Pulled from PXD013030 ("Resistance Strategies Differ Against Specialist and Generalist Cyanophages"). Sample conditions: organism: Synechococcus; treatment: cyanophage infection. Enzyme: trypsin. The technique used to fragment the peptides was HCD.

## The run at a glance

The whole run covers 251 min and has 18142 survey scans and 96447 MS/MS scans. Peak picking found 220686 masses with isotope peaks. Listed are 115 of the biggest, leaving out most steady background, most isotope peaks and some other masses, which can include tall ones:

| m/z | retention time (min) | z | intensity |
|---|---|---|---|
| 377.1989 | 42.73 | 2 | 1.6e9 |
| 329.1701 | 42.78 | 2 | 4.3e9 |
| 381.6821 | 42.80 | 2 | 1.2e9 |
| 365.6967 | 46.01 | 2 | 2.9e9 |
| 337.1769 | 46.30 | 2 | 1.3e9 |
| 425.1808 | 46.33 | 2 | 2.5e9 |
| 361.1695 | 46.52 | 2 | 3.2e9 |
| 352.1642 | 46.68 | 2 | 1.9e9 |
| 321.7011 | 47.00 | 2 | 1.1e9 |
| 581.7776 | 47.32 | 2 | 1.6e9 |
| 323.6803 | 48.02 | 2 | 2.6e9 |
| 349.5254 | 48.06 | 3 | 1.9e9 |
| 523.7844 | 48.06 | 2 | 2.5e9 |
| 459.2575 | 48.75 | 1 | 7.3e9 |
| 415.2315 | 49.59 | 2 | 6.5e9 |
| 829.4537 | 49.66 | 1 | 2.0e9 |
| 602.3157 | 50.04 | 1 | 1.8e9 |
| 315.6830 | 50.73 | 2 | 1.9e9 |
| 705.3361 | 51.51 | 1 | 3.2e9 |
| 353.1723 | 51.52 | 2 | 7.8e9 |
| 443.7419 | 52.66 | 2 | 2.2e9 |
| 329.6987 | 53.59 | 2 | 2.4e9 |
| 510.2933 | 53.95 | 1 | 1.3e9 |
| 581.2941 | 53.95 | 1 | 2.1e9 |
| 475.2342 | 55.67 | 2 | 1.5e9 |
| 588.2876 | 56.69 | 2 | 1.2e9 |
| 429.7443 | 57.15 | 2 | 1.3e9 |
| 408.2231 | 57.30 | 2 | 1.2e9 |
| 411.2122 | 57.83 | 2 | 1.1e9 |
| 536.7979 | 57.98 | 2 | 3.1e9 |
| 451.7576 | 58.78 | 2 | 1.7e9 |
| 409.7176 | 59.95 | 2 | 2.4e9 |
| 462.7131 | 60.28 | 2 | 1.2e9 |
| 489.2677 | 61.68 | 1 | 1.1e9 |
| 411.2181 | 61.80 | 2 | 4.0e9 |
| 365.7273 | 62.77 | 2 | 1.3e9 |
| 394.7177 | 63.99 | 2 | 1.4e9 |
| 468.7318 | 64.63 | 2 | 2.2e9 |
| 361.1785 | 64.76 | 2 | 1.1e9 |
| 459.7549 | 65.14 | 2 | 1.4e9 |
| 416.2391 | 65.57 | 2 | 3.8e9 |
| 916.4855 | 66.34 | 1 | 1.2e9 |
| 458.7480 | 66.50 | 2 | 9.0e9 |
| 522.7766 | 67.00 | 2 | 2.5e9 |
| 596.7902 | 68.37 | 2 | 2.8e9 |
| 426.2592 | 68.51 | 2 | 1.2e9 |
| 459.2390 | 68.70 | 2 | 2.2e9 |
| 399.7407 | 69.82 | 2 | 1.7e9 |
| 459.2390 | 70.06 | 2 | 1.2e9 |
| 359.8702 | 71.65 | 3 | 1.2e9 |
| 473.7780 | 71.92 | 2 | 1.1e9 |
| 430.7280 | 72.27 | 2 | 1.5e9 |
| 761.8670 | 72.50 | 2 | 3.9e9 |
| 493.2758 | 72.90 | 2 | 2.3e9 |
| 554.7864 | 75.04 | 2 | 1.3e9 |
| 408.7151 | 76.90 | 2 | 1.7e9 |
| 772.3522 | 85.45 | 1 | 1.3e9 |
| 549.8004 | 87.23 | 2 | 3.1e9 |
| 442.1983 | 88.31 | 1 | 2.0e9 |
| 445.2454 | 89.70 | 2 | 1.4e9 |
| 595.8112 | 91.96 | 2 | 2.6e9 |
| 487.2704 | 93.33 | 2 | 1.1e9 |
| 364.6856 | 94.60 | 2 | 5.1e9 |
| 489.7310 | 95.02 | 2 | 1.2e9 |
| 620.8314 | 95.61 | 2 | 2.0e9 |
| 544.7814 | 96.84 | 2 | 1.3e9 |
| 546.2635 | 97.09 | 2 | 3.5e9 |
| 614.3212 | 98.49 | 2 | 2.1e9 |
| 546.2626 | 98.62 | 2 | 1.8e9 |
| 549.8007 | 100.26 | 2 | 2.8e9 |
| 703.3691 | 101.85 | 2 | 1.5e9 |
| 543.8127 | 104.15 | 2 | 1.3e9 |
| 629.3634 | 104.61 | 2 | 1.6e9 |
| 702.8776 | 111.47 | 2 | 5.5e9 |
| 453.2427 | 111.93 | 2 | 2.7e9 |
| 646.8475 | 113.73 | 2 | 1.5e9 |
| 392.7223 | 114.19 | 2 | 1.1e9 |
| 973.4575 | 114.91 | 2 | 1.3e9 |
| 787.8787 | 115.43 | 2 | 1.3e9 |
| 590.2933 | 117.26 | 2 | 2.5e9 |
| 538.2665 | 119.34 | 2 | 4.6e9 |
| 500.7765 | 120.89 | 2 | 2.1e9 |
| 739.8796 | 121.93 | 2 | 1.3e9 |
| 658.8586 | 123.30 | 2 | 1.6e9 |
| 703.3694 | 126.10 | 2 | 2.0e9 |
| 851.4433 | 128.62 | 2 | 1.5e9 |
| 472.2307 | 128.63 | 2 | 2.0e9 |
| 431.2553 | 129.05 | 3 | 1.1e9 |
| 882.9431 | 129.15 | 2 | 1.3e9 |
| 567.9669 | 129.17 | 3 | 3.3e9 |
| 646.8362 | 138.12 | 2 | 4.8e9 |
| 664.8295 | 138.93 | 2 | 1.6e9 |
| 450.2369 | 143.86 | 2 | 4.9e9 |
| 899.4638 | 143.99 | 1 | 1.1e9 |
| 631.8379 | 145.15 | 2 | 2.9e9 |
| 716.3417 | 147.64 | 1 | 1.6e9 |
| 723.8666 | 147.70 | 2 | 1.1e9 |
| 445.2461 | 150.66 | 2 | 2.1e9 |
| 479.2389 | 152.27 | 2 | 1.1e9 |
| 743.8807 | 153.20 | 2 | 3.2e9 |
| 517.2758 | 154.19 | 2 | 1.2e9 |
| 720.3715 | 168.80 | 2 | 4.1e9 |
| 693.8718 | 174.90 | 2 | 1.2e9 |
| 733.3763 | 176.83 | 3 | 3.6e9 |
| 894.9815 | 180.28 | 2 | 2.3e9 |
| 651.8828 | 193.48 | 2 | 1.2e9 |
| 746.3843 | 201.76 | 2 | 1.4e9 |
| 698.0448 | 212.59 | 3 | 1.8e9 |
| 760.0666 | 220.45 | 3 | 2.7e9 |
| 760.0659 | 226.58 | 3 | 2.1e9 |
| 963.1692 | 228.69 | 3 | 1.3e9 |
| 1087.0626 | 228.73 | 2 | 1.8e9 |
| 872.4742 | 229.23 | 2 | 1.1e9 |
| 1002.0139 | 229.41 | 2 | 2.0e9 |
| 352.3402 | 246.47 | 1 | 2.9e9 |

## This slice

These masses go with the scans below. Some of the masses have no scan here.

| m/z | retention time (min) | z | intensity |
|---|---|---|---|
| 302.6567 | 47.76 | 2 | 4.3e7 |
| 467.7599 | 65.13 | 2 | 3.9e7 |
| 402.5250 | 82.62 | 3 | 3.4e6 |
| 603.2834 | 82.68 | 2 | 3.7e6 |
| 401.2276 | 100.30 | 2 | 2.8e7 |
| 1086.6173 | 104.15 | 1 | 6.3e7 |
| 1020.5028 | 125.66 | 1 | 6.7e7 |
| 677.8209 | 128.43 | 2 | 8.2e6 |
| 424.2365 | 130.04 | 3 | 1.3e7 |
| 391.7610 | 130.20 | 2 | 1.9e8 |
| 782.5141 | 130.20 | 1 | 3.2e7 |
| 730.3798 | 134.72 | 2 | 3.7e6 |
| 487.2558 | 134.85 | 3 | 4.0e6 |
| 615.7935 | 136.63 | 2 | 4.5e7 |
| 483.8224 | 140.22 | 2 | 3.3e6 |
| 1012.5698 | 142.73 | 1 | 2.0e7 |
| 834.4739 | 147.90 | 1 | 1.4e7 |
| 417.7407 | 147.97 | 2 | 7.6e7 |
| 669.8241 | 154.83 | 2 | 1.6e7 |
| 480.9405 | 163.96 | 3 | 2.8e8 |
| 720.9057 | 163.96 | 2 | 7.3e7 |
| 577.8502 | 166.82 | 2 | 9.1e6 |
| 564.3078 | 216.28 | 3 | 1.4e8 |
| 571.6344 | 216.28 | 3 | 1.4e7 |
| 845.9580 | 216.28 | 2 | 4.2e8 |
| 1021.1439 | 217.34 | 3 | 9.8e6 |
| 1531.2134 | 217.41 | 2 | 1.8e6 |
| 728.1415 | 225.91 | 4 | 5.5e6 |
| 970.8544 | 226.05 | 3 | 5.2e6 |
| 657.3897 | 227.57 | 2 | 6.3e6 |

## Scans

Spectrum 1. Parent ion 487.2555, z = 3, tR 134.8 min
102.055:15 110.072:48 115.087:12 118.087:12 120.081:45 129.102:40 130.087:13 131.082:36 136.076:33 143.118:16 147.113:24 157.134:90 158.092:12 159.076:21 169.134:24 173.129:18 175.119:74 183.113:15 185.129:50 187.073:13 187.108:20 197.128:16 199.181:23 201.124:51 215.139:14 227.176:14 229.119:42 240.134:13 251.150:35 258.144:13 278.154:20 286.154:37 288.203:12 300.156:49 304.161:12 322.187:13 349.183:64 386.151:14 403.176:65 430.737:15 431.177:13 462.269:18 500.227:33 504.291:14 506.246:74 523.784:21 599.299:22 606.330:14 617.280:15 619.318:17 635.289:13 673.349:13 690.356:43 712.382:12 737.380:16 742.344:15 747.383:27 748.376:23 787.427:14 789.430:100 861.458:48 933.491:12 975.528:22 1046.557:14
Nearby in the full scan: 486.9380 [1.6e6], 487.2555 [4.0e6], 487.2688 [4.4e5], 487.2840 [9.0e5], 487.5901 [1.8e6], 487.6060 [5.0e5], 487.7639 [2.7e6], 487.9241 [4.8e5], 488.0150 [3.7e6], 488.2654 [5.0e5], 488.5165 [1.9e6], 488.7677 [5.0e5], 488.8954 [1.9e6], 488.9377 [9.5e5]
Candidate sequences:
  KC(cam)NPVLLEPMMK	99%
Fragment matches: 147.11 (y1) | 278.15 (y2) | 506.25 (y4) | 635.29 (y5) | 748.38 (y6) | 861.46 (y7) | 403.18 (b3) | 500.23 (b4) | 599.30 (b5) | 300.16 (b5++) | 712.38 (b6) | 129.10 (y1-H2O) | 130.09 (y1-NH3) | 617.28 (y5-H2O) | 386.15 (b3-NH3) | 102.06 (immonium E)

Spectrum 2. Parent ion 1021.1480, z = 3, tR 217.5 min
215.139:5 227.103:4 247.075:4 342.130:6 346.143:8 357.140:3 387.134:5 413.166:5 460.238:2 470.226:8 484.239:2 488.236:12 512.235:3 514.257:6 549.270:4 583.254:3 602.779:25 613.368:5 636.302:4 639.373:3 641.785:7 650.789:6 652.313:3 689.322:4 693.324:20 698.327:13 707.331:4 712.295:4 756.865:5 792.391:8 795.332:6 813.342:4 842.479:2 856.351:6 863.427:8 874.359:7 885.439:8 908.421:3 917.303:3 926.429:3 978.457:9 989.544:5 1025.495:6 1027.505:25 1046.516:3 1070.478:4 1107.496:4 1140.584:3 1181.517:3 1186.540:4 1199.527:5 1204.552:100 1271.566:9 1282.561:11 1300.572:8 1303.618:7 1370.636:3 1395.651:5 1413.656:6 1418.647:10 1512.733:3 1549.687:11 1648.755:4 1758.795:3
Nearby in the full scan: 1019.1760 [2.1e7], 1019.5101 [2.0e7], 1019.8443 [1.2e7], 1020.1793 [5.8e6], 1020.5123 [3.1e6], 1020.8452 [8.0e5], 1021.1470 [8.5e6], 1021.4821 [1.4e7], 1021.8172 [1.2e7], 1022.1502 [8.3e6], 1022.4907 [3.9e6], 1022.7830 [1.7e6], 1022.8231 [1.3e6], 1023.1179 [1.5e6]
Candidate sequences:
  TIDGTPC(cam)EPVETLVMDVP(ox)EEAVGGC(cam)IEK	90%
Fragment matches: 549.27 (y4) | 1204.55 (y11) | 602.78 (y11++) | 1303.62 (y12) | 652.31 (y12++) | 1418.65 (y13) | 1549.69 (y14) | 1648.76 (y15) | 215.14 (b2) | 488.24 (b5) | 874.36 (b8) | 1070.48 (b10) | 1199.53 (b11) | 1300.57 (b12) | 1413.66 (b13) | 1512.73 (b14) | 1758.80 (b16) | 1186.54 (y11-H2O) | 470.23 (b5-H2O) | 856.35 (b8-H2O) | 1181.52 (b11-H2O) | 1282.56 (b12-H2O) | 1395.65 (b13-H2O) | 460.24 (a5) | 227.10 (EP internal) | 247.08 (MD internal) | 346.14 (VMD internal) | 387.13 (PC(cam)E internal) | 583.25 (PC(cam)EPV internal) | 639.37 (PVETLV internal) | 712.30 (PC(cam)EPVE internal)

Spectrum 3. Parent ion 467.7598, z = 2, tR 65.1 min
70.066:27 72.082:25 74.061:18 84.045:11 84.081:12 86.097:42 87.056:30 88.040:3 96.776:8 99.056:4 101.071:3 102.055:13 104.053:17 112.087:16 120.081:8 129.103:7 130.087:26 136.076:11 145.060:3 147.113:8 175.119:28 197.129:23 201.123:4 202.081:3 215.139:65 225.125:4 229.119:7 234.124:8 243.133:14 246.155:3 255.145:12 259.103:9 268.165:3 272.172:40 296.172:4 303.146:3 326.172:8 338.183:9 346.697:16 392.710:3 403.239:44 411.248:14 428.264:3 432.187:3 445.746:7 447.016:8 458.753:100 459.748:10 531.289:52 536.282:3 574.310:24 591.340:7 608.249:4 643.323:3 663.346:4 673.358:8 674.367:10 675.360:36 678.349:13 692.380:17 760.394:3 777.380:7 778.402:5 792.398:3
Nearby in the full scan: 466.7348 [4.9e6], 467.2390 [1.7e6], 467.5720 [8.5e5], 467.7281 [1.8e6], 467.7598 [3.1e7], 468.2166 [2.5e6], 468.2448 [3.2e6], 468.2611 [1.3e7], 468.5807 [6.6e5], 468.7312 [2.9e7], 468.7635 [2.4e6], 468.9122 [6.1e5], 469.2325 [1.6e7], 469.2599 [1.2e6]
Candidate sequences:
  ELTYRPR	90%
Fragment matches: 175.12 (y1) | 272.17 (y2) | 591.34 (y4) | 296.17 (y4++) | 692.38 (y5) | 346.70 (y5++) | 403.24 (y6++) | 243.13 (b2) | 663.35 (b5) | 760.39 (b6) | 255.15 (y2-NH3) | 411.25 (y3-NH3) | 574.31 (y4-NH3) | 674.37 (y5-H2O) | 675.36 (y5-NH3) | 338.18 (y5-NH3++) | 225.13 (b2-H2O) | 326.17 (b3-H2O) | 102.06 (a1) | 215.14 (a2) | 458.75 (parent-H2O++) | 70.07 (immonium P) | 74.06 (immonium T) | 84.05 (immonium E-H2O) | 86.10 (immonium L/I) | 112.09 (immonium R-NH3) | 136.08 (immonium Y)

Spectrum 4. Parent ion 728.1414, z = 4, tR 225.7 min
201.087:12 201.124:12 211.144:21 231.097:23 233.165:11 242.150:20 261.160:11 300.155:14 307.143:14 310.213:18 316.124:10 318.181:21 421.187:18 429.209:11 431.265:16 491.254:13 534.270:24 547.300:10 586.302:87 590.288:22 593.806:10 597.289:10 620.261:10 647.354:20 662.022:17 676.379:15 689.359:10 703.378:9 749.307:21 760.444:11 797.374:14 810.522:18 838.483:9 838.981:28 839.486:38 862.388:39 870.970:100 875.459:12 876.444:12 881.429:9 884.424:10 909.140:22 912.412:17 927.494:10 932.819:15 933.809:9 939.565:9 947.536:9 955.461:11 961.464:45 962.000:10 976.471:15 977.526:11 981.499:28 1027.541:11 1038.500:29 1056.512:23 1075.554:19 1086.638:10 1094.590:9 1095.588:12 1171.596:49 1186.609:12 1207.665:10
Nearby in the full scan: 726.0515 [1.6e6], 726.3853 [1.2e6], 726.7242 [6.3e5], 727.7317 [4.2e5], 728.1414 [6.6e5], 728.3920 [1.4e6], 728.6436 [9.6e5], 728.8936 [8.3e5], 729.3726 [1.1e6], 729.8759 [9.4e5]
Candidate sequences:
  IAGVNHEYATIPGVREDVLDILLNC(cam)K	90%
Fragment matches: 307.14 (y2) | 421.19 (y3) | 534.27 (y4) | 647.35 (y5) | 760.44 (y6) | 875.46 (y7) | 870.97 (y15++) | 909.14 (y24+++) | 932.82 (y25+++) | 242.15 (b3) | 884.42 (b8) | 955.46 (b9) | 1056.51 (b10) | 1075.55 (b20++) | 1038.50 (b10-H2O)

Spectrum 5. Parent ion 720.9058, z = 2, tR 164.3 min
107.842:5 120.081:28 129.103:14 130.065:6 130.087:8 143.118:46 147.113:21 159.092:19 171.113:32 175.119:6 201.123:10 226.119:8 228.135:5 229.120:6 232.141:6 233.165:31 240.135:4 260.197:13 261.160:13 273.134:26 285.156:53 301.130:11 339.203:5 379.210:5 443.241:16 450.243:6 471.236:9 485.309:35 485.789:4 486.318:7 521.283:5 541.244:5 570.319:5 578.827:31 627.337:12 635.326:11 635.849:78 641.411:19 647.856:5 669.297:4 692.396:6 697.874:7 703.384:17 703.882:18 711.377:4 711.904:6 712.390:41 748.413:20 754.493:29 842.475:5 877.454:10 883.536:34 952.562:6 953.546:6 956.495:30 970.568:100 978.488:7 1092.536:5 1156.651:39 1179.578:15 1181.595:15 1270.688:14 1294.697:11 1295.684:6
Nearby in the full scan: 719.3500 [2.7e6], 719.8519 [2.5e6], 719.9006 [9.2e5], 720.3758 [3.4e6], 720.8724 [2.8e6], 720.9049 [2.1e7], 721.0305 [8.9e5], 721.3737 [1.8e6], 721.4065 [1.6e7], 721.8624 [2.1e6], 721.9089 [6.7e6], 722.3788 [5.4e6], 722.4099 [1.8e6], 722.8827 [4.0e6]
Candidate sequences:
  GLNWSELRPQLK	99%
Fragment matches: 147.11 (y1) | 260.20 (y2) | 485.31 (y4) | 641.41 (y5) | 754.49 (y6) | 883.54 (y7) | 970.57 (y8) | 485.79 (y8++) | 1156.65 (y9) | 578.83 (y9++) | 1270.69 (y10) | 635.85 (y10++) | 692.40 (y11++) | 171.11 (b2) | 285.16 (b3) | 471.24 (b4) | 956.50 (b8) | 1294.70 (b11) | 129.10 (y1-H2O) | 130.09 (y1-NH3) | 952.56 (y8-H2O) | 953.55 (y8-NH3) | 570.32 (y9-NH3++) | 627.34 (y10-NH3++) | 541.24 (b5-NH3) | 669.30 (b6-H2O) | 143.12 (a2) | 443.24 (a4) | 712.39 (parent-NH3++) | 226.12 (PQ internal) | 228.14 (LN internal) | 273.13 (NW-CO internal) | 301.13 (NW internal) | 339.20 (PQL internal) | 159.09 (immonium W)

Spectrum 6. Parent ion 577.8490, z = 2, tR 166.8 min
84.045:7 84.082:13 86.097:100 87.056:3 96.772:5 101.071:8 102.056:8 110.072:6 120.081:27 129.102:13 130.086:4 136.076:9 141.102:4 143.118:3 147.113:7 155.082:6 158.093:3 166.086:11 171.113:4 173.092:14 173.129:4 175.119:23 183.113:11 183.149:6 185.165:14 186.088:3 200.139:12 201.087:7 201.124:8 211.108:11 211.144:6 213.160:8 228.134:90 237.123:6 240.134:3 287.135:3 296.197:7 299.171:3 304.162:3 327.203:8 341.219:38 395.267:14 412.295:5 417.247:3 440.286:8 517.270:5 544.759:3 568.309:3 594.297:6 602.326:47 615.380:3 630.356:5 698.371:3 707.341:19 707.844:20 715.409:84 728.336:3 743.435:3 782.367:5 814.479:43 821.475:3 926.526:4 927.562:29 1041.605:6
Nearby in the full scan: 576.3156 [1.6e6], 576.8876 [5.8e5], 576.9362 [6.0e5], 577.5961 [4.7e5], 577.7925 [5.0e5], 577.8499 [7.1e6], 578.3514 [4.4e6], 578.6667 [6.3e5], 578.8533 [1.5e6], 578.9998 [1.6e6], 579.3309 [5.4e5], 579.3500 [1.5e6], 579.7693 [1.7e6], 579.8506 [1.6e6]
Candidate sequences:
  LNLVLGQIER	99%
Fragment matches: 175.12 (y1) | 304.16 (y2) | 417.25 (y3) | 602.33 (y5) | 715.41 (y6) | 814.48 (y7) | 927.56 (y8) | 1041.61 (y9) | 228.13 (b2) | 341.22 (b3) | 440.29 (b4) | 158.09 (y1-NH3) | 287.14 (y2-NH3) | 211.11 (b2-NH3) | 200.14 (a2) | 412.30 (a4) | 143.12 (LG-CO internal) | 171.11 (LG internal) | 185.17 (LV-CO internal) | 186.09 (GQ internal) | 213.16 (LV internal) | 299.17 (LGQ internal) | 327.20 (NLV internal) | 84.05 (immonium E-H2O) | 86.10 (immonium L/I) | 87.06 (immonium N) | 101.07 (immonium Q) | 102.06 (immonium E)

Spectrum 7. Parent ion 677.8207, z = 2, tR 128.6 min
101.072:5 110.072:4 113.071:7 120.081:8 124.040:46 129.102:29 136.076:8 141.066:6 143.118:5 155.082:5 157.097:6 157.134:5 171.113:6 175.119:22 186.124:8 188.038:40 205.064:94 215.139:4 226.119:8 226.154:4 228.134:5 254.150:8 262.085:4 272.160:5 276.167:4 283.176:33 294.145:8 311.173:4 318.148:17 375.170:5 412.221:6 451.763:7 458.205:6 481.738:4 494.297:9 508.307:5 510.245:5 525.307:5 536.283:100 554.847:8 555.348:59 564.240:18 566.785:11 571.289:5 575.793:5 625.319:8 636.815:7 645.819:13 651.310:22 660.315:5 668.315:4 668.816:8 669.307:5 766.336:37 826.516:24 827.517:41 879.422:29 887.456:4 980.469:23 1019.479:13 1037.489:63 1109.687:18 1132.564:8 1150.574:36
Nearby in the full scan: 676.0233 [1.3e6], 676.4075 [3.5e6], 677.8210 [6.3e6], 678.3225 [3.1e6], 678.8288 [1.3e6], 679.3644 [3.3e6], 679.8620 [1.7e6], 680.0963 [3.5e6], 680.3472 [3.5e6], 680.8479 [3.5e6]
Candidate sequences:
  GM(ox)LASLDDPYTR	99%
Fragment matches: 175.12 (y1) | 276.17 (y2) | 536.28 (y4) | 651.31 (y5) | 766.34 (y6) | 879.42 (y7) | 1037.49 (y9) | 1150.57 (y10) | 575.79 (y10++) | 205.06 (b2) | 318.15 (b3) | 1019.48 (y9-H2O) | 510.25 (y9-H2O++) | 1132.56 (y10-H2O) | 566.79 (y10-H2O++) | 141.07 (b2-CH4SO) | 254.15 (b3-CH4SO) | 412.22 (b5-CH4SO) | 458.21 (b5-H2O) | 525.31 (b6-CH4SO) | 571.29 (b6-H2O) | 645.82 (parent-CH4SO++) | 668.82 (parent-H2O++) | 669.31 (parent-NH3++) | 272.16 (LAS internal) | 136.08 (immonium Y)

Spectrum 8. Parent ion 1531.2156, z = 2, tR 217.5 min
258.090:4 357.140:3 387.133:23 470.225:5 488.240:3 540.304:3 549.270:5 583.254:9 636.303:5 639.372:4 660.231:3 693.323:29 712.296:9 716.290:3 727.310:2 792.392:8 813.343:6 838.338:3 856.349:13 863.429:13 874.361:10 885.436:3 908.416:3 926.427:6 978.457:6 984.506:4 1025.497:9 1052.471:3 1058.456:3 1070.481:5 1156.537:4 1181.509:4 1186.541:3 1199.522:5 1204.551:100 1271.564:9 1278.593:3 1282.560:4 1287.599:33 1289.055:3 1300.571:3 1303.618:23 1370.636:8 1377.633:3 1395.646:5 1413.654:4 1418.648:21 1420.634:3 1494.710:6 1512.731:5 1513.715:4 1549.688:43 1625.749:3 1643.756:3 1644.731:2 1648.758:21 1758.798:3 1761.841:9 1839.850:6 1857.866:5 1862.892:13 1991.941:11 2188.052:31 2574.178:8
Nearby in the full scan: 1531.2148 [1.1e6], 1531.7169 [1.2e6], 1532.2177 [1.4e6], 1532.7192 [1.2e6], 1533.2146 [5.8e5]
Same neutral mass as scan 2, at another charge and at about the same time. Shared peaks include scan 2's b14, b16, y4, y11, y12, y13, y14 and y15.
Candidate sequences:
  TIDGTPC(cam)EPVETLVMDVP(ox)EEAVGGC(cam)IEK	90%
Fragment matches: 549.27 (y4) | 1204.55 (y11) | 1303.62 (y12) | 1418.65 (y13) | 1549.69 (y14) | 1648.76 (y15) | 1761.84 (y16) | 1862.89 (y17) | 1991.94 (y18) | 2188.05 (y20) | 2574.18 (y23) | 1287.60 (y23++) | 488.24 (b5) | 874.36 (b8) | 1070.48 (b10) | 1199.52 (b11) | 1300.57 (b12) | 1413.65 (b13) | 1512.73 (b14) | 1643.76 (b15) | 1758.80 (b16) | 1857.87 (b17) | 1186.54 (y11-H2O) | 1278.59 (y23-H2O++) | 470.23 (b5-H2O) | 727.31 (b7-H2O) | 856.35 (b8-H2O) | 1052.47 (b10-H2O) | 1181.51 (b11-H2O) | 1282.56 (b12-H2O) | 1395.65 (b13-H2O) | 1494.71 (b14-H2O) | 1625.75 (b15-H2O) | 1839.85 (b17-H2O) | 258.09 (PC(cam) internal) | 387.13 (PC(cam)E internal) | 540.30 (PVETL internal) | 583.25 (PC(cam)EPV internal) | 639.37 (PVETLV internal) | 712.30 (PC(cam)EPVE internal)

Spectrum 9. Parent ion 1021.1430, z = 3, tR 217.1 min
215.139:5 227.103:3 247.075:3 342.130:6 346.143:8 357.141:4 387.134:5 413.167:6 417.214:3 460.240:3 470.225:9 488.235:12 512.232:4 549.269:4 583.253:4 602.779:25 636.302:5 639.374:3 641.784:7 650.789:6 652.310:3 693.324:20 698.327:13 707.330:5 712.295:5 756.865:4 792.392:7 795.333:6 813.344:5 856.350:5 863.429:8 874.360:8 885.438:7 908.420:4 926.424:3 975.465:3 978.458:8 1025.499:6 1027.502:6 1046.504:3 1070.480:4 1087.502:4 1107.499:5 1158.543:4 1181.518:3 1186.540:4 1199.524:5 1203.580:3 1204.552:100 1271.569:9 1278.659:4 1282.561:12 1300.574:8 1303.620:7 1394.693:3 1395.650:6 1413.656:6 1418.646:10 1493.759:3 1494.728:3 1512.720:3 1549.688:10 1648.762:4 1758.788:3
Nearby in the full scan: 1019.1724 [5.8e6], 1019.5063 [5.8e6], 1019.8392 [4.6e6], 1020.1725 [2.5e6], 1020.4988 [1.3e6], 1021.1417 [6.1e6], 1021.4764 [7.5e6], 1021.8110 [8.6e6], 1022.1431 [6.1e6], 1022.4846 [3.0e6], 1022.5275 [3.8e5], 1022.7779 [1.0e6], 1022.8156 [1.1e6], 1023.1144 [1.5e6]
Same neutral mass as scan 8, in a different charge state and at about the same time. The peaks in common include scan 8's b14, b16, y4, y11, y12, y13, y14 and y15.
Candidate sequences:
  TIDGTPC(cam)EPVETLVMDVP(ox)EEAVGGC(cam)IEK	90%
Fragment matches: 549.27 (y4) | 417.21 (y8++) | 1204.55 (y11) | 602.78 (y11++) | 1303.62 (y12) | 652.31 (y12++) | 1418.65 (y13) | 1549.69 (y14) | 1648.76 (y15) | 215.14 (b2) | 488.24 (b5) | 874.36 (b8) | 1070.48 (b10) | 1199.52 (b11) | 1300.57 (b12) | 1413.66 (b13) | 1512.72 (b14) | 1758.79 (b16) | 1186.54 (y11-H2O) | 470.23 (b5-H2O) | 856.35 (b8-H2O) | 1181.52 (b11-H2O) | 1282.56 (b12-H2O) | 1395.65 (b13-H2O) | 460.24 (a5) | 227.10 (EP internal) | 247.08 (MD internal) | 346.14 (VMD internal) | 387.13 (PC(cam)E internal) | 583.25 (PC(cam)EPV internal) | 639.37 (PVETLV internal) | 712.30 (PC(cam)EPVE internal)

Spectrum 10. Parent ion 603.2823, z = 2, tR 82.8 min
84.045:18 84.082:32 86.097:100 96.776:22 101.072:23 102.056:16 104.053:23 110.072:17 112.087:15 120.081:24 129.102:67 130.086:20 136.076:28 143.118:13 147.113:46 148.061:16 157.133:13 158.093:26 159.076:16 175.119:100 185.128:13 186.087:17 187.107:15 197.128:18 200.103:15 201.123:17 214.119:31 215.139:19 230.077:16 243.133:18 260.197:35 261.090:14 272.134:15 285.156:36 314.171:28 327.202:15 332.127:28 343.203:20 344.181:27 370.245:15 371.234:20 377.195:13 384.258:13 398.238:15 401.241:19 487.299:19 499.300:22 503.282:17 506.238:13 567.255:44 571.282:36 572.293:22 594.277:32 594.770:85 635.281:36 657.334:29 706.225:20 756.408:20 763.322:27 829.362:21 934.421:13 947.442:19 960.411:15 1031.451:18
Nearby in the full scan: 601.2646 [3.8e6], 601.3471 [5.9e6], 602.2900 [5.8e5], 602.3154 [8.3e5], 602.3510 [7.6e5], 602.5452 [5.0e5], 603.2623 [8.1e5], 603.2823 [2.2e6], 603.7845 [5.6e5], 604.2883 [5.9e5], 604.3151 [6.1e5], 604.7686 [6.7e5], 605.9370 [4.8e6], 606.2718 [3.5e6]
Candidate sequences:
  RDAIDEEMAR	99%
Fragment matches: 175.12 (y1) | 377.20 (y3) | 506.24 (y4) | 635.28 (y5) | 934.42 (y8) | 272.13 (b2) | 571.28 (b5) | 829.36 (b7) | 960.41 (b8) | 1031.45 (b9) | 158.09 (y1-NH3) | 594.28 (parent-H2O++) | 594.77 (parent-NH3++) | 332.13 (EMA internal) | 84.05 (immonium E-H2O) | 86.10 (immonium L/I) | 102.06 (immonium E) | 104.05 (immonium M) | 112.09 (immonium R-NH3)

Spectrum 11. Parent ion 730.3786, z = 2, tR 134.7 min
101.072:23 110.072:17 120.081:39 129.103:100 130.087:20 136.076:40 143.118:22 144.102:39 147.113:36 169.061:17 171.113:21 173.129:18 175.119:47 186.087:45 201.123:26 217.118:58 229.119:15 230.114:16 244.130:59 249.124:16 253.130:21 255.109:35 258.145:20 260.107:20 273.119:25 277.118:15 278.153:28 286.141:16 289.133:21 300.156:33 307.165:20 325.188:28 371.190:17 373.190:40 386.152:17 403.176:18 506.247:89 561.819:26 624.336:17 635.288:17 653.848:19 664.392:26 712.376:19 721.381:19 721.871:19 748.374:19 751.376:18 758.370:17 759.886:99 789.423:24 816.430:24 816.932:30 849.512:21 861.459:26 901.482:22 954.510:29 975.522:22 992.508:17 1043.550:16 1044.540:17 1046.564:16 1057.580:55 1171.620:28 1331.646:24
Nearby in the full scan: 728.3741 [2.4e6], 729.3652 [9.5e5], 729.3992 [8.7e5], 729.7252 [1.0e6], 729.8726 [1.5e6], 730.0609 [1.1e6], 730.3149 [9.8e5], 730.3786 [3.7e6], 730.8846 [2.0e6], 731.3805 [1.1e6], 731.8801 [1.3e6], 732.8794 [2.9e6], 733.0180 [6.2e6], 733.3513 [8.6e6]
Same neutral mass as scan 1, at another charge and at about the same time. Recurring here: that scan's b3, b6, y1, y2, y4, y5, y6 and y7.
Candidate sequences:
  KC(cam)NPVLLEPMMK	99%
Fragment matches: 147.11 (y1) | 278.15 (y2) | 506.25 (y4) | 635.29 (y5) | 748.37 (y6) | 861.46 (y7) | 1057.58 (y9) | 1171.62 (y10) | 1331.65 (y11) | 289.13 (b2) | 403.18 (b3) | 712.38 (b6) | 954.51 (b8) | 129.10 (y1-H2O) | 130.09 (y1-NH3) | 386.15 (b3-NH3) | 721.87 (parent-NH3++)

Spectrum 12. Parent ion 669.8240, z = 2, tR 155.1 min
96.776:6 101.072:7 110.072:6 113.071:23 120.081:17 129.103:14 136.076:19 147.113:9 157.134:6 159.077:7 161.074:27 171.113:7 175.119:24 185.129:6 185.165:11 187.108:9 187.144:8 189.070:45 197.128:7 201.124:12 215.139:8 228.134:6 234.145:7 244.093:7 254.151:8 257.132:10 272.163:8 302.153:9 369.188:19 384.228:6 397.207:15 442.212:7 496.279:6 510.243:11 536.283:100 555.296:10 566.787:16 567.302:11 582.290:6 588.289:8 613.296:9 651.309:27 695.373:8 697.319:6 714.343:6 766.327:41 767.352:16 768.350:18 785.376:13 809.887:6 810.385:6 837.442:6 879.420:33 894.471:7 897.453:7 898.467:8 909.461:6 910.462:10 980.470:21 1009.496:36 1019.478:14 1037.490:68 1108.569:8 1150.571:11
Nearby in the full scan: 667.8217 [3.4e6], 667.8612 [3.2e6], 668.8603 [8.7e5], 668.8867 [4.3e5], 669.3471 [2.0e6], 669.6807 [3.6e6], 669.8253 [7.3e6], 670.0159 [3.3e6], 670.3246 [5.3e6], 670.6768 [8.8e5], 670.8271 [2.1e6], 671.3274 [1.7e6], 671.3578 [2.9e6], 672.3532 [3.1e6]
Against scan 7, the neutral mass is about 15.99 Da lighter. Shared peaks include scan 7's y1, y4, y5, y7, y9 and y10. Moved by the same mass: that scan's b2 to 189.07, b3 to 302.15.
Candidate sequences:
  GMLASLDDPYTR	99%
Fragment matches: 175.12 (y1) | 536.28 (y4) | 651.31 (y5) | 879.42 (y7) | 1037.49 (y9) | 1150.57 (y10) | 189.07 (b2) | 302.15 (b3) | 1019.48 (y9-H2O) | 510.24 (y9-H2O++) | 566.79 (y10-H2O++) | 442.21 (b5-H2O) | 555.30 (b6-H2O) | 161.07 (a2) | 157.13 (LA-CO internal) | 159.08 (AS internal) | 185.13 (LA internal) | 201.12 (SL internal) | 254.15 (LAS-H2O internal) | 272.16 (LAS internal) | 136.08 (immonium Y)

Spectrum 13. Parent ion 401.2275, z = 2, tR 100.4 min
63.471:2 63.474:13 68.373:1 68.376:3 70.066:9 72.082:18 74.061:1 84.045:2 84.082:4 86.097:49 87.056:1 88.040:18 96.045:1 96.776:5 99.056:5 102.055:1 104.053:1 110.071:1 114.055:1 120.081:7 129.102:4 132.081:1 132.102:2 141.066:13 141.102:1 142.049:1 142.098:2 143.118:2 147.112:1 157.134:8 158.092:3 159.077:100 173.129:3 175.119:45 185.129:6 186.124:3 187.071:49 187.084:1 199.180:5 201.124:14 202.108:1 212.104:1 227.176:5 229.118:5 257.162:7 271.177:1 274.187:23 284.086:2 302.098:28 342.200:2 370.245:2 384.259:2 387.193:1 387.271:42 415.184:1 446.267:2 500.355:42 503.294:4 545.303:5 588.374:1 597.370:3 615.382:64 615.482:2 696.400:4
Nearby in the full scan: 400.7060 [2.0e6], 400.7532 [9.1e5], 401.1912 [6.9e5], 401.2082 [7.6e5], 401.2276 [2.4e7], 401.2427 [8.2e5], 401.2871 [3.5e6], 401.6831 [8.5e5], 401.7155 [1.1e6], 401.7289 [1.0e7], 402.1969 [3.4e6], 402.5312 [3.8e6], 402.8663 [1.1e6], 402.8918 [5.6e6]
Candidate sequences:
  DADLIVR	80%
Fragment matches: 175.12 (y1) | 274.19 (y2) | 387.27 (y3) | 500.36 (y4) | 615.38 (y5) | 187.07 (b2) | 302.10 (b3) | 415.18 (b4) | 158.09 (y1-NH3) | 257.16 (y2-NH3) | 370.25 (y3-NH3) | 597.37 (y5-H2O) | 284.09 (b3-H2O) | 88.04 (a1) | 159.08 (a2) | 199.18 (LI-CO internal) | 201.12 (DL-CO internal) | 227.18 (LI internal) | 229.12 (DL internal) | 342.20 (DLI internal) | 72.08 (immonium V) | 86.10 (immonium L/I)

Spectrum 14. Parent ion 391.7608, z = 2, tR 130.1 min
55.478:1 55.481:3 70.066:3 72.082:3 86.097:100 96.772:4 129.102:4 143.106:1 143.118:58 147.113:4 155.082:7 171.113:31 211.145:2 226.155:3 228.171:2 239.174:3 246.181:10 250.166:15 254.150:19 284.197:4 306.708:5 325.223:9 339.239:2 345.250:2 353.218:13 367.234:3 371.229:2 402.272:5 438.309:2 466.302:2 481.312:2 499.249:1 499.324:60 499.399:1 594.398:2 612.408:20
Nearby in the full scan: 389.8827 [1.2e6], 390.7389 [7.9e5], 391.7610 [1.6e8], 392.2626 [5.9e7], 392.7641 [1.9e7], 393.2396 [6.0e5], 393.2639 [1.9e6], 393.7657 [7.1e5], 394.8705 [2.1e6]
Candidate sequences:
  GLLPGVVK	95%
Fragment matches: 147.11 (y1) | 246.18 (y2) | 345.25 (y3) | 402.27 (y4) | 499.32 (y5) | 250.17 (y5++) | 612.41 (y6) | 306.71 (y6++) | 171.11 (b2) | 284.20 (b3) | 129.10 (y1-H2O) | 228.17 (y2-H2O) | 143.12 (a2) | 155.08 (PG internal) | 211.15 (LP internal) | 254.15 (PGV internal) | 353.22 (PGVV internal) | 367.23 (LPGV internal) | 70.07 (immonium P) | 72.08 (immonium V) | 86.10 (immonium L/I)

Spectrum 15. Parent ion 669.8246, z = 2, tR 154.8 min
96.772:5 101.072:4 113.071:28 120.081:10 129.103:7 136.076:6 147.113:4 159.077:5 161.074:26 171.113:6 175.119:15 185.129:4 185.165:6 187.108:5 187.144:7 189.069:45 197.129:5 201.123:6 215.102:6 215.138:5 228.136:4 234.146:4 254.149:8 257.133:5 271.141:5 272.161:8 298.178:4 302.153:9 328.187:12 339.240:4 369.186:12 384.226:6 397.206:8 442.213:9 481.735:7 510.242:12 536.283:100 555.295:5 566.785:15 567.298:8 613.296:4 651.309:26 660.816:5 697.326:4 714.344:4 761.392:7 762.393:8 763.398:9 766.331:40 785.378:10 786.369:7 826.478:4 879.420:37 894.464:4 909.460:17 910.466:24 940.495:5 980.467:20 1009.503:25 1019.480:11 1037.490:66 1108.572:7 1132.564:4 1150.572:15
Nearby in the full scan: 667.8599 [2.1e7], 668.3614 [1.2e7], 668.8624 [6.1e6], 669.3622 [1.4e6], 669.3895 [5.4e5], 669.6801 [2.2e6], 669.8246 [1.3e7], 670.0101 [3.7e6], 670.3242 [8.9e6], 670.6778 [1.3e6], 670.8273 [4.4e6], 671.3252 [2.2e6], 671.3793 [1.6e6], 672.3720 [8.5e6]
Same precursor as scan 12 and at about the same time. The peaks in common include scan 12's b2, b3, y1, y4, y5, y7, y9 and y10.
Candidate sequences:
  GMLASLDDPYTR	99%
Fragment matches: 175.12 (y1) | 536.28 (y4) | 651.31 (y5) | 766.33 (y6) | 879.42 (y7) | 1037.49 (y9) | 1150.57 (y10) | 189.07 (b2) | 302.15 (b3) | 1019.48 (y9-H2O) | 510.24 (y9-H2O++) | 1132.56 (y10-H2O) | 566.79 (y10-H2O++) | 442.21 (b5-H2O) | 555.30 (b6-H2O) | 161.07 (a2) | 660.82 (parent-H2O++) | 159.08 (AS internal) | 185.13 (LA internal) | 201.12 (SL internal) | 254.15 (LAS-H2O internal) | 272.16 (LAS internal) | 136.08 (immonium Y)

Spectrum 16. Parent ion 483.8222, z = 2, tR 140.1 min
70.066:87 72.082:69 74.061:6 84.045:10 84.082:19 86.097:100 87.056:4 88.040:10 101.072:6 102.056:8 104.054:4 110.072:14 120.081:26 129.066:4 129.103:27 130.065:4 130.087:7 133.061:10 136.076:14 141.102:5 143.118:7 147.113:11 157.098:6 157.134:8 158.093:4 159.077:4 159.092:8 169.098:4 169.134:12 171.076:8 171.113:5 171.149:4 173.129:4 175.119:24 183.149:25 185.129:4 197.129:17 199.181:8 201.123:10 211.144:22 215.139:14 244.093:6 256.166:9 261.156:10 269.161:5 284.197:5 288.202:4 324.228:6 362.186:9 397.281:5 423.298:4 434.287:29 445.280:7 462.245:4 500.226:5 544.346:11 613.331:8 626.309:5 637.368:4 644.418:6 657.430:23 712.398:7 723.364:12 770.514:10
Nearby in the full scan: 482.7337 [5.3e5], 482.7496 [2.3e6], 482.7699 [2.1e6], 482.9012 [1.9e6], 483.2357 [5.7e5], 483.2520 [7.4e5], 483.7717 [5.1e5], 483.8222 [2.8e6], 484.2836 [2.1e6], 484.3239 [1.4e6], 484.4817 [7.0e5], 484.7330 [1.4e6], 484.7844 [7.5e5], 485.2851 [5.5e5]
Candidate sequences:
  VPIIVAINK	80%
  VPLIVAINK	20%
I/L variants: identical fragment masses.
Fragment matches, taking the likeliest candidate: 147.11 (y1) | 261.16 (y2) | 445.28 (y4) | 544.35 (y5) | 657.43 (y6) | 770.51 (y7) | 434.29 (y8++) | 197.13 (b2) | 423.30 (b4) | 129.10 (y1-H2O) | 130.09 (y1-NH3) | 169.13 (a2) | 143.12 (VA-CO internal) | 157.13 (AI-CO internal) | 171.11 (VA internal) | 183.15 (PI-CO internal) | 185.13 (AI internal) | 211.14 (PI internal) | 284.20 (IVA internal) | 324.23 (PII internal) | 397.28 (IIVA internal) | 70.07 (immonium P) | 72.08 (immonium V) | 84.08 (immonium K-NH3) | 86.10 (immonium L/I) | 87.06 (immonium N)

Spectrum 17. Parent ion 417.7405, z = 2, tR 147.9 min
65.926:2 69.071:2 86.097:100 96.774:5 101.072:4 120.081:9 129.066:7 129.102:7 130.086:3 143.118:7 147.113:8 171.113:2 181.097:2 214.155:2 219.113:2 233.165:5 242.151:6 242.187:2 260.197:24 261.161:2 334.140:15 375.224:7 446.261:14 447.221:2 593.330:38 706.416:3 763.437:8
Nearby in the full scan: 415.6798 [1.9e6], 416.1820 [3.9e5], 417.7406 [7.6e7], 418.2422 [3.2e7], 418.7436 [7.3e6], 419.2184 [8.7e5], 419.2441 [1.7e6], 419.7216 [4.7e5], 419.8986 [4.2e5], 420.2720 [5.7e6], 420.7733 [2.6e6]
Candidate sequences:
  AGIFADLK	99%
Fragment matches: 147.11 (y1) | 260.20 (y2) | 375.22 (y3) | 446.26 (y4) | 593.33 (y5) | 706.42 (y6) | 763.44 (y7) | 129.07 (b2) | 242.15 (b3) | 129.10 (y1-H2O) | 130.09 (y1-NH3) | 242.19 (y2-H2O) | 101.07 (a2) | 214.16 (a3) | 143.12 (GI-CO internal) | 171.11 (GI internal) | 219.11 (FA internal) | 233.17 (IF-CO internal) | 261.16 (IF internal) | 334.14 (FAD internal) | 447.22 (IFAD internal) | 86.10 (immonium L/I) | 120.08 (immonium F)

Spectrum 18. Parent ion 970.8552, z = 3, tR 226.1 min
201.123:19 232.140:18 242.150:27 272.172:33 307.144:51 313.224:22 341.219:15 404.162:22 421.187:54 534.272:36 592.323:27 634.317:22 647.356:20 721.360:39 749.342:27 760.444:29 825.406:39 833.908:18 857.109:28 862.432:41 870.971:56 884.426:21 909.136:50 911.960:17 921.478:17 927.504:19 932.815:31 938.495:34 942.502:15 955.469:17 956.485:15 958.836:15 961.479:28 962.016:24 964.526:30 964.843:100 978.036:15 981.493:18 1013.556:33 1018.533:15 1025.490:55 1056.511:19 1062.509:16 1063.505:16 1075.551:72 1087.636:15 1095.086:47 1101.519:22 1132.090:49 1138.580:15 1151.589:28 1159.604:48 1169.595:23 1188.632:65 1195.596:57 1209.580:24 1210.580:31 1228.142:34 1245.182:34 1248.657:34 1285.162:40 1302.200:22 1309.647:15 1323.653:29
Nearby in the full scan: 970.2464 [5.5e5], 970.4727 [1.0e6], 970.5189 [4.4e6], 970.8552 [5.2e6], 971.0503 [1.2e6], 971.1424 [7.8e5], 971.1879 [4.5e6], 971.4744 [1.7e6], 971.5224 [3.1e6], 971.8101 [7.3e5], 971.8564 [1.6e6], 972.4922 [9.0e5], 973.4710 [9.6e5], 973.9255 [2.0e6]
Candidate sequences:
  IAGVNHEYATIPGVREDVLDILLNC(cam)K at M+1	90%
Fragment matches: 307.14 (y2) | 421.19 (y3) | 534.27 (y4) | 647.36 (y5) | 760.44 (y6) | 870.97 (y15++) | 927.50 (y16++) | 978.04 (y17++) | 1013.56 (y18++) | 1095.09 (y19++) | 1159.60 (y20++) | 1228.14 (y21++) | 1285.16 (y22++) | 909.14 (y24+++) | 932.82 (y25+++) | 242.15 (b3) | 341.22 (b4) | 592.32 (b6) | 721.36 (b7) | 884.43 (b8) | 955.47 (b9) | 1056.51 (b10) | 1169.60 (b11) | 911.96 (b17++) | 1075.55 (b20++) | 1132.09 (b21++) | 1188.63 (b22++) | 1245.18 (b23++) | 1302.20 (b24++) | 404.16 (y3-NH3) | 1151.59 (b11-H2O) | 313.22 (a4) | 964.84 (parent-NH3+++)

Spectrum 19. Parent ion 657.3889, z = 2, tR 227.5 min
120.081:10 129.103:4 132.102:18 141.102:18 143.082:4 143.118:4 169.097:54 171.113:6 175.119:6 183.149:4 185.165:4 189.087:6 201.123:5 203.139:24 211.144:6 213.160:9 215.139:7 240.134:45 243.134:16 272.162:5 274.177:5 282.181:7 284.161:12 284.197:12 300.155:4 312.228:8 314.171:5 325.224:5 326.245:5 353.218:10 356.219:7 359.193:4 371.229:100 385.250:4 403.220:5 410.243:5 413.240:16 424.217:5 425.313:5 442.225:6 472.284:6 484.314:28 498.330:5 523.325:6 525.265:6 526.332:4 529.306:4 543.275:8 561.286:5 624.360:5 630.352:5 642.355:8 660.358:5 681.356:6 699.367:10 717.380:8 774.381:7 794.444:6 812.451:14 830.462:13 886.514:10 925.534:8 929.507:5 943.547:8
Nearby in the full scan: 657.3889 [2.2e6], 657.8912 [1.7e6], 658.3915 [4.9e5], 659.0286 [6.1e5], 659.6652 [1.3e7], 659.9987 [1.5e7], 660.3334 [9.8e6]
Candidate sequences:
  TSITSAVGLLPAAL	99%
Fragment matches: 132.10 (y1) | 203.14 (y2) | 274.18 (y3) | 371.23 (y4) | 484.31 (y5) | 189.09 (b2) | 403.22 (b4) | 561.29 (b6) | 660.36 (b7) | 717.38 (b8) | 830.46 (b9) | 943.55 (b10) | 353.22 (y4-H2O) | 284.16 (b3-H2O) | 543.28 (b6-H2O) | 699.37 (b8-H2O) | 812.45 (b9-H2O) | 925.53 (b10-H2O) | 141.10 (PA-CO internal) | 143.08 (AA internal) | 143.12 (AV-CO internal) | 169.10 (PA internal) | 171.11 (AV internal) | 183.15 (LP-CO internal) | 201.12 (SI internal) | 211.14 (LP internal) | 215.14 (IT internal) | 240.13 (PAA internal) | 282.18 (LPA internal) | 284.20 (GLL internal) | 359.19 (TSAV internal)

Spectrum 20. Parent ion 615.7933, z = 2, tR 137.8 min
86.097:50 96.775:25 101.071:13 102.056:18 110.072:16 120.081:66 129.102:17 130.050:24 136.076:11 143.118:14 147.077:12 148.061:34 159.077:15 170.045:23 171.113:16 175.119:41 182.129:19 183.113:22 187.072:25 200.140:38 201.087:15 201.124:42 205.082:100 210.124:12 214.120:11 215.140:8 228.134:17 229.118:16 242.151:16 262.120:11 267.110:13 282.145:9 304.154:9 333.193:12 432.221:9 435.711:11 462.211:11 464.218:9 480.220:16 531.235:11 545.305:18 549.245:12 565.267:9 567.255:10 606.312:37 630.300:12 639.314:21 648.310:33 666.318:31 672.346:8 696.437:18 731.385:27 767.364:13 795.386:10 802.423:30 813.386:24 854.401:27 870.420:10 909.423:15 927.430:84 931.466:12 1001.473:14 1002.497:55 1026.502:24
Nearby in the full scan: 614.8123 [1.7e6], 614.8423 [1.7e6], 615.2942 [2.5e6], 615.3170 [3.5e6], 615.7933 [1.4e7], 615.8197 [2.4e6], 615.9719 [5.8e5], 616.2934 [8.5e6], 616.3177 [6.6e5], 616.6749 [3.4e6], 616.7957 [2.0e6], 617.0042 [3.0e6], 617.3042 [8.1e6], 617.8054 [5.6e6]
Candidate sequences:
  EHGGVSVFGGVGE	99%
Fragment matches: 148.06 (y1) | 205.08 (y2) | 304.15 (y3) | 565.27 (y6) | 267.11 (b2) | 480.22 (b5) | 567.26 (b6) | 666.32 (b7) | 813.39 (b8) | 870.42 (b9) | 435.71 (b9++) | 927.43 (b10) | 464.22 (b10++) | 1026.50 (b11) | 130.05 (y1-H2O) | 187.07 (y2-H2O) | 462.21 (b5-H2O) | 549.25 (b6-H2O) | 648.31 (b7-H2O) | 795.39 (b8-H2O) | 909.42 (b10-H2O) | 102.06 (a1) | 214.12 (GGV internal) | 262.12 (FGG internal) | 110.07 (immonium H) | 120.08 (immonium F)

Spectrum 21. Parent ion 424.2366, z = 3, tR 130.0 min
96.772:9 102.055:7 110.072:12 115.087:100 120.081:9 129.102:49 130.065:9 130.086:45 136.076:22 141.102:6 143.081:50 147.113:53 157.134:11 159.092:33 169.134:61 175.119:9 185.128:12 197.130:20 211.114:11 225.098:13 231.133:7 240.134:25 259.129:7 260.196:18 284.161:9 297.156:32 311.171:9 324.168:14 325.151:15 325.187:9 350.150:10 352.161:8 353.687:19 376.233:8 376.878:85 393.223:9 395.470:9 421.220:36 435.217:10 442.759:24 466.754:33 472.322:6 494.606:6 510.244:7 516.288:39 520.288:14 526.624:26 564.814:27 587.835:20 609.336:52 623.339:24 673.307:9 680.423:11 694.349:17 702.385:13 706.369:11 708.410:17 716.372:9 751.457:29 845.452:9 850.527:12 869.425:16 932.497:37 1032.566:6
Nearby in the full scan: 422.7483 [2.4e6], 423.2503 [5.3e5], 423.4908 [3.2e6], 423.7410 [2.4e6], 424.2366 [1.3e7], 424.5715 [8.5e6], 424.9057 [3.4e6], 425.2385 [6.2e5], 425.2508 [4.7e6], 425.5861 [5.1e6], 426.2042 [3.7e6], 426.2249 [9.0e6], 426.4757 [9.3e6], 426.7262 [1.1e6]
Candidate sequences:
  AAPVSHVWYLK	99%
Fragment matches: 147.11 (y1) | 260.20 (y2) | 609.34 (y4) | 708.41 (y5) | 932.50 (y7) | 466.75 (y7++) | 516.29 (y8++) | 564.81 (y9++) | 376.88 (y9+++) | 143.08 (b2) | 240.13 (b3) | 129.10 (y1-H2O) | 130.09 (y1-NH3) | 115.09 (a2) | 169.13 (PV-CO internal) | 197.13 (PV internal) | 225.10 (SH internal) | 284.16 (PVS internal) | 324.17 (VSH internal) | 350.15 (WY internal) | 421.22 (PVSH internal) | 510.24 (SHVW internal) | 520.29 (PVSHV internal) | 706.37 (PVSHVW internal) | 110.07 (immonium H) | 136.08 (immonium Y) | 159.09 (immonium W)

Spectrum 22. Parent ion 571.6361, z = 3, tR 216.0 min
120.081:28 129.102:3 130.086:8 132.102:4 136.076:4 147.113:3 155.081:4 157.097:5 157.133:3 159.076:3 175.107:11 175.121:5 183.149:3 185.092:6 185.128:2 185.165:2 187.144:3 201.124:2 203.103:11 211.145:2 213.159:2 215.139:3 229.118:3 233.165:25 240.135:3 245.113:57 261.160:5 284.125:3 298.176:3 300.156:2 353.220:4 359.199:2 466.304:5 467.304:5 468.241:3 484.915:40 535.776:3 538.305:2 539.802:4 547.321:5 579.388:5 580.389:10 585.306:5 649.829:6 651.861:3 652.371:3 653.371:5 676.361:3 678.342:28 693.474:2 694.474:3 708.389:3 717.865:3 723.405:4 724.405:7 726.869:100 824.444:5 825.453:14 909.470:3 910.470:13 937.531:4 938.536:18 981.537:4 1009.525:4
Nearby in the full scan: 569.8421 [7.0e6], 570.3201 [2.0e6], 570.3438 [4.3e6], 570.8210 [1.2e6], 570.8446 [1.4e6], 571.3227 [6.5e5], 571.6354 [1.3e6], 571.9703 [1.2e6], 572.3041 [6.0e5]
Candidate sequences:
  FLPGEVTSAIETSLAR plus a sodium ion in place of a proton (+21.982 Da), site not determined	35%
Fragment matches: 175.12 (y1) | 547.32 (y5) | 535.78 (y10++) | 585.31 (y11++) | 649.83 (y12++) | 678.34 (y13++) | 726.87 (y14++) | 484.92 (y14+++) | 261.16 (b2) | 717.87 (y14-H2O++) | 233.17 (a2) | 284.13 (PGE internal) | 120.08 (immonium F)

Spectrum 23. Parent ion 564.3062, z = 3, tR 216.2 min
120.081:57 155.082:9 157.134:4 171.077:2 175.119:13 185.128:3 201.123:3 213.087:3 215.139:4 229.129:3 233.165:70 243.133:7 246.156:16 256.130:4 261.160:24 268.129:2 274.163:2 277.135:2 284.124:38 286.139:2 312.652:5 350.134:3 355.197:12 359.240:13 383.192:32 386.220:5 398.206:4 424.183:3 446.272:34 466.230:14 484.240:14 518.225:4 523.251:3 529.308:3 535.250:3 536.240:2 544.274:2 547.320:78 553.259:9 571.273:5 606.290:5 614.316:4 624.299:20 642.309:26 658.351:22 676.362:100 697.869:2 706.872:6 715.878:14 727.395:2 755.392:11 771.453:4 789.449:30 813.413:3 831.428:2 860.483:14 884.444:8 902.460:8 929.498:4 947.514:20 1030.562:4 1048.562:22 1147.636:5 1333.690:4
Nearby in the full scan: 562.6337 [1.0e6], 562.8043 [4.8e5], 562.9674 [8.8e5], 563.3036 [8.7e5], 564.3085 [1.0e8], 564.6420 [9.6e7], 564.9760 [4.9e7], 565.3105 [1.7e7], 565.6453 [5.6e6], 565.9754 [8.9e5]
Candidate sequences:
  FLPGEVTSAIETSLAR	99%
Fragment matches: 175.12 (y1) | 246.16 (y2) | 359.24 (y3) | 446.27 (y4) | 547.32 (y5) | 274.16 (y5++) | 676.36 (y6) | 789.45 (y7) | 860.48 (y8) | 947.51 (y9) | 1048.56 (y10) | 1147.64 (y11) | 1333.69 (y13) | 715.88 (y14++) | 261.16 (b2) | 544.27 (b5) | 831.43 (b8) | 902.46 (b9) | 229.13 (y2-NH3) | 529.31 (y5-H2O) | 658.35 (y6-H2O) | 386.22 (y7-H2O++) | 929.50 (y9-H2O) | 1030.56 (y10-H2O) | 706.87 (y14-H2O++) | 813.41 (b8-H2O) | 884.44 (b9-H2O) | 233.17 (a2) | 155.08 (PG internal) | 157.13 (AI-CO internal) | 185.13 (AI internal) | 201.12 (VT internal) | 215.14 (IE-CO internal) | 243.13 (IE internal) | 268.13 (GEV-H2O internal) | 284.12 (PGE internal) | 286.14 (GEV internal) | 383.19 (PGEV internal) | 484.24 (PGEVT internal) | 571.27 (PGEVTS internal) | 120.08 (immonium F)

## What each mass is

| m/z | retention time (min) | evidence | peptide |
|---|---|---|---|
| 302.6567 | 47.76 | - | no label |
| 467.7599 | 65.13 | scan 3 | ELTYRPR |
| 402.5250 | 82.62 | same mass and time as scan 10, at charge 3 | RDAIDEEMAR |
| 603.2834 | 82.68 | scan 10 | RDAIDEEMAR |
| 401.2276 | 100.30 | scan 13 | DADLIVR (uncertain) |
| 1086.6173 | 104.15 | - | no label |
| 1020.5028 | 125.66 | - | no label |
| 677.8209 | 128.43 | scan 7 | GM(ox)LASLDDPYTR |
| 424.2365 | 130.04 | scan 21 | AAPVSHVWYLK |
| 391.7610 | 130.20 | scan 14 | GLLPGVVK |
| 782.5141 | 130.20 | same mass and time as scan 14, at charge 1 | GLLPGVVK |
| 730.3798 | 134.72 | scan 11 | KC(cam)NPVLLEPMMK |
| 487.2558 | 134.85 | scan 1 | KC(cam)NPVLLEPMMK |
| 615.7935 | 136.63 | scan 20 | EHGGVSVFGGVGE |
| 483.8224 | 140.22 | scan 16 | VPIIVAINK (I or L uncertain) |
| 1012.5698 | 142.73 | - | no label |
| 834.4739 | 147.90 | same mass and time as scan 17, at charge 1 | AGIFADLK |
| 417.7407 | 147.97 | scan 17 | AGIFADLK |
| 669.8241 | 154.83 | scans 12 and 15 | GMLASLDDPYTR |
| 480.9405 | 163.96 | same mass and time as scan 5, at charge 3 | GLNWSELRPQLK |
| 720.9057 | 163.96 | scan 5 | GLNWSELRPQLK |
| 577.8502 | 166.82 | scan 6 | LNLVLGQIER |
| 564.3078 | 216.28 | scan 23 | FLPGEVTSAIETSLAR |
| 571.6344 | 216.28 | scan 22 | FLPGEVTSAIETSLAR and a sodium ion in place of a proton (+21.982 Da), position not fixed by the fragments (only a guess) |
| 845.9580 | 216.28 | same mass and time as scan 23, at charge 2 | FLPGEVTSAIETSLAR |
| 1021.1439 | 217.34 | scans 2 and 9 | TIDGTPC(cam)EPVETLVMDVP(ox)EEAVGGC(cam)IEK |
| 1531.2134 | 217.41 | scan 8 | TIDGTPC(cam)EPVETLVMDVP(ox)EEAVGGC(cam)IEK |
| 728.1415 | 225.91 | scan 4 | IAGVNHEYATIPGVREDVLDILLNC(cam)K |
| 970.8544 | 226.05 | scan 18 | IAGVNHEYATIPGVREDVLDILLNC(cam)K at M+1 |
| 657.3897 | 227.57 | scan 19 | TSITSAVGLLPAAL |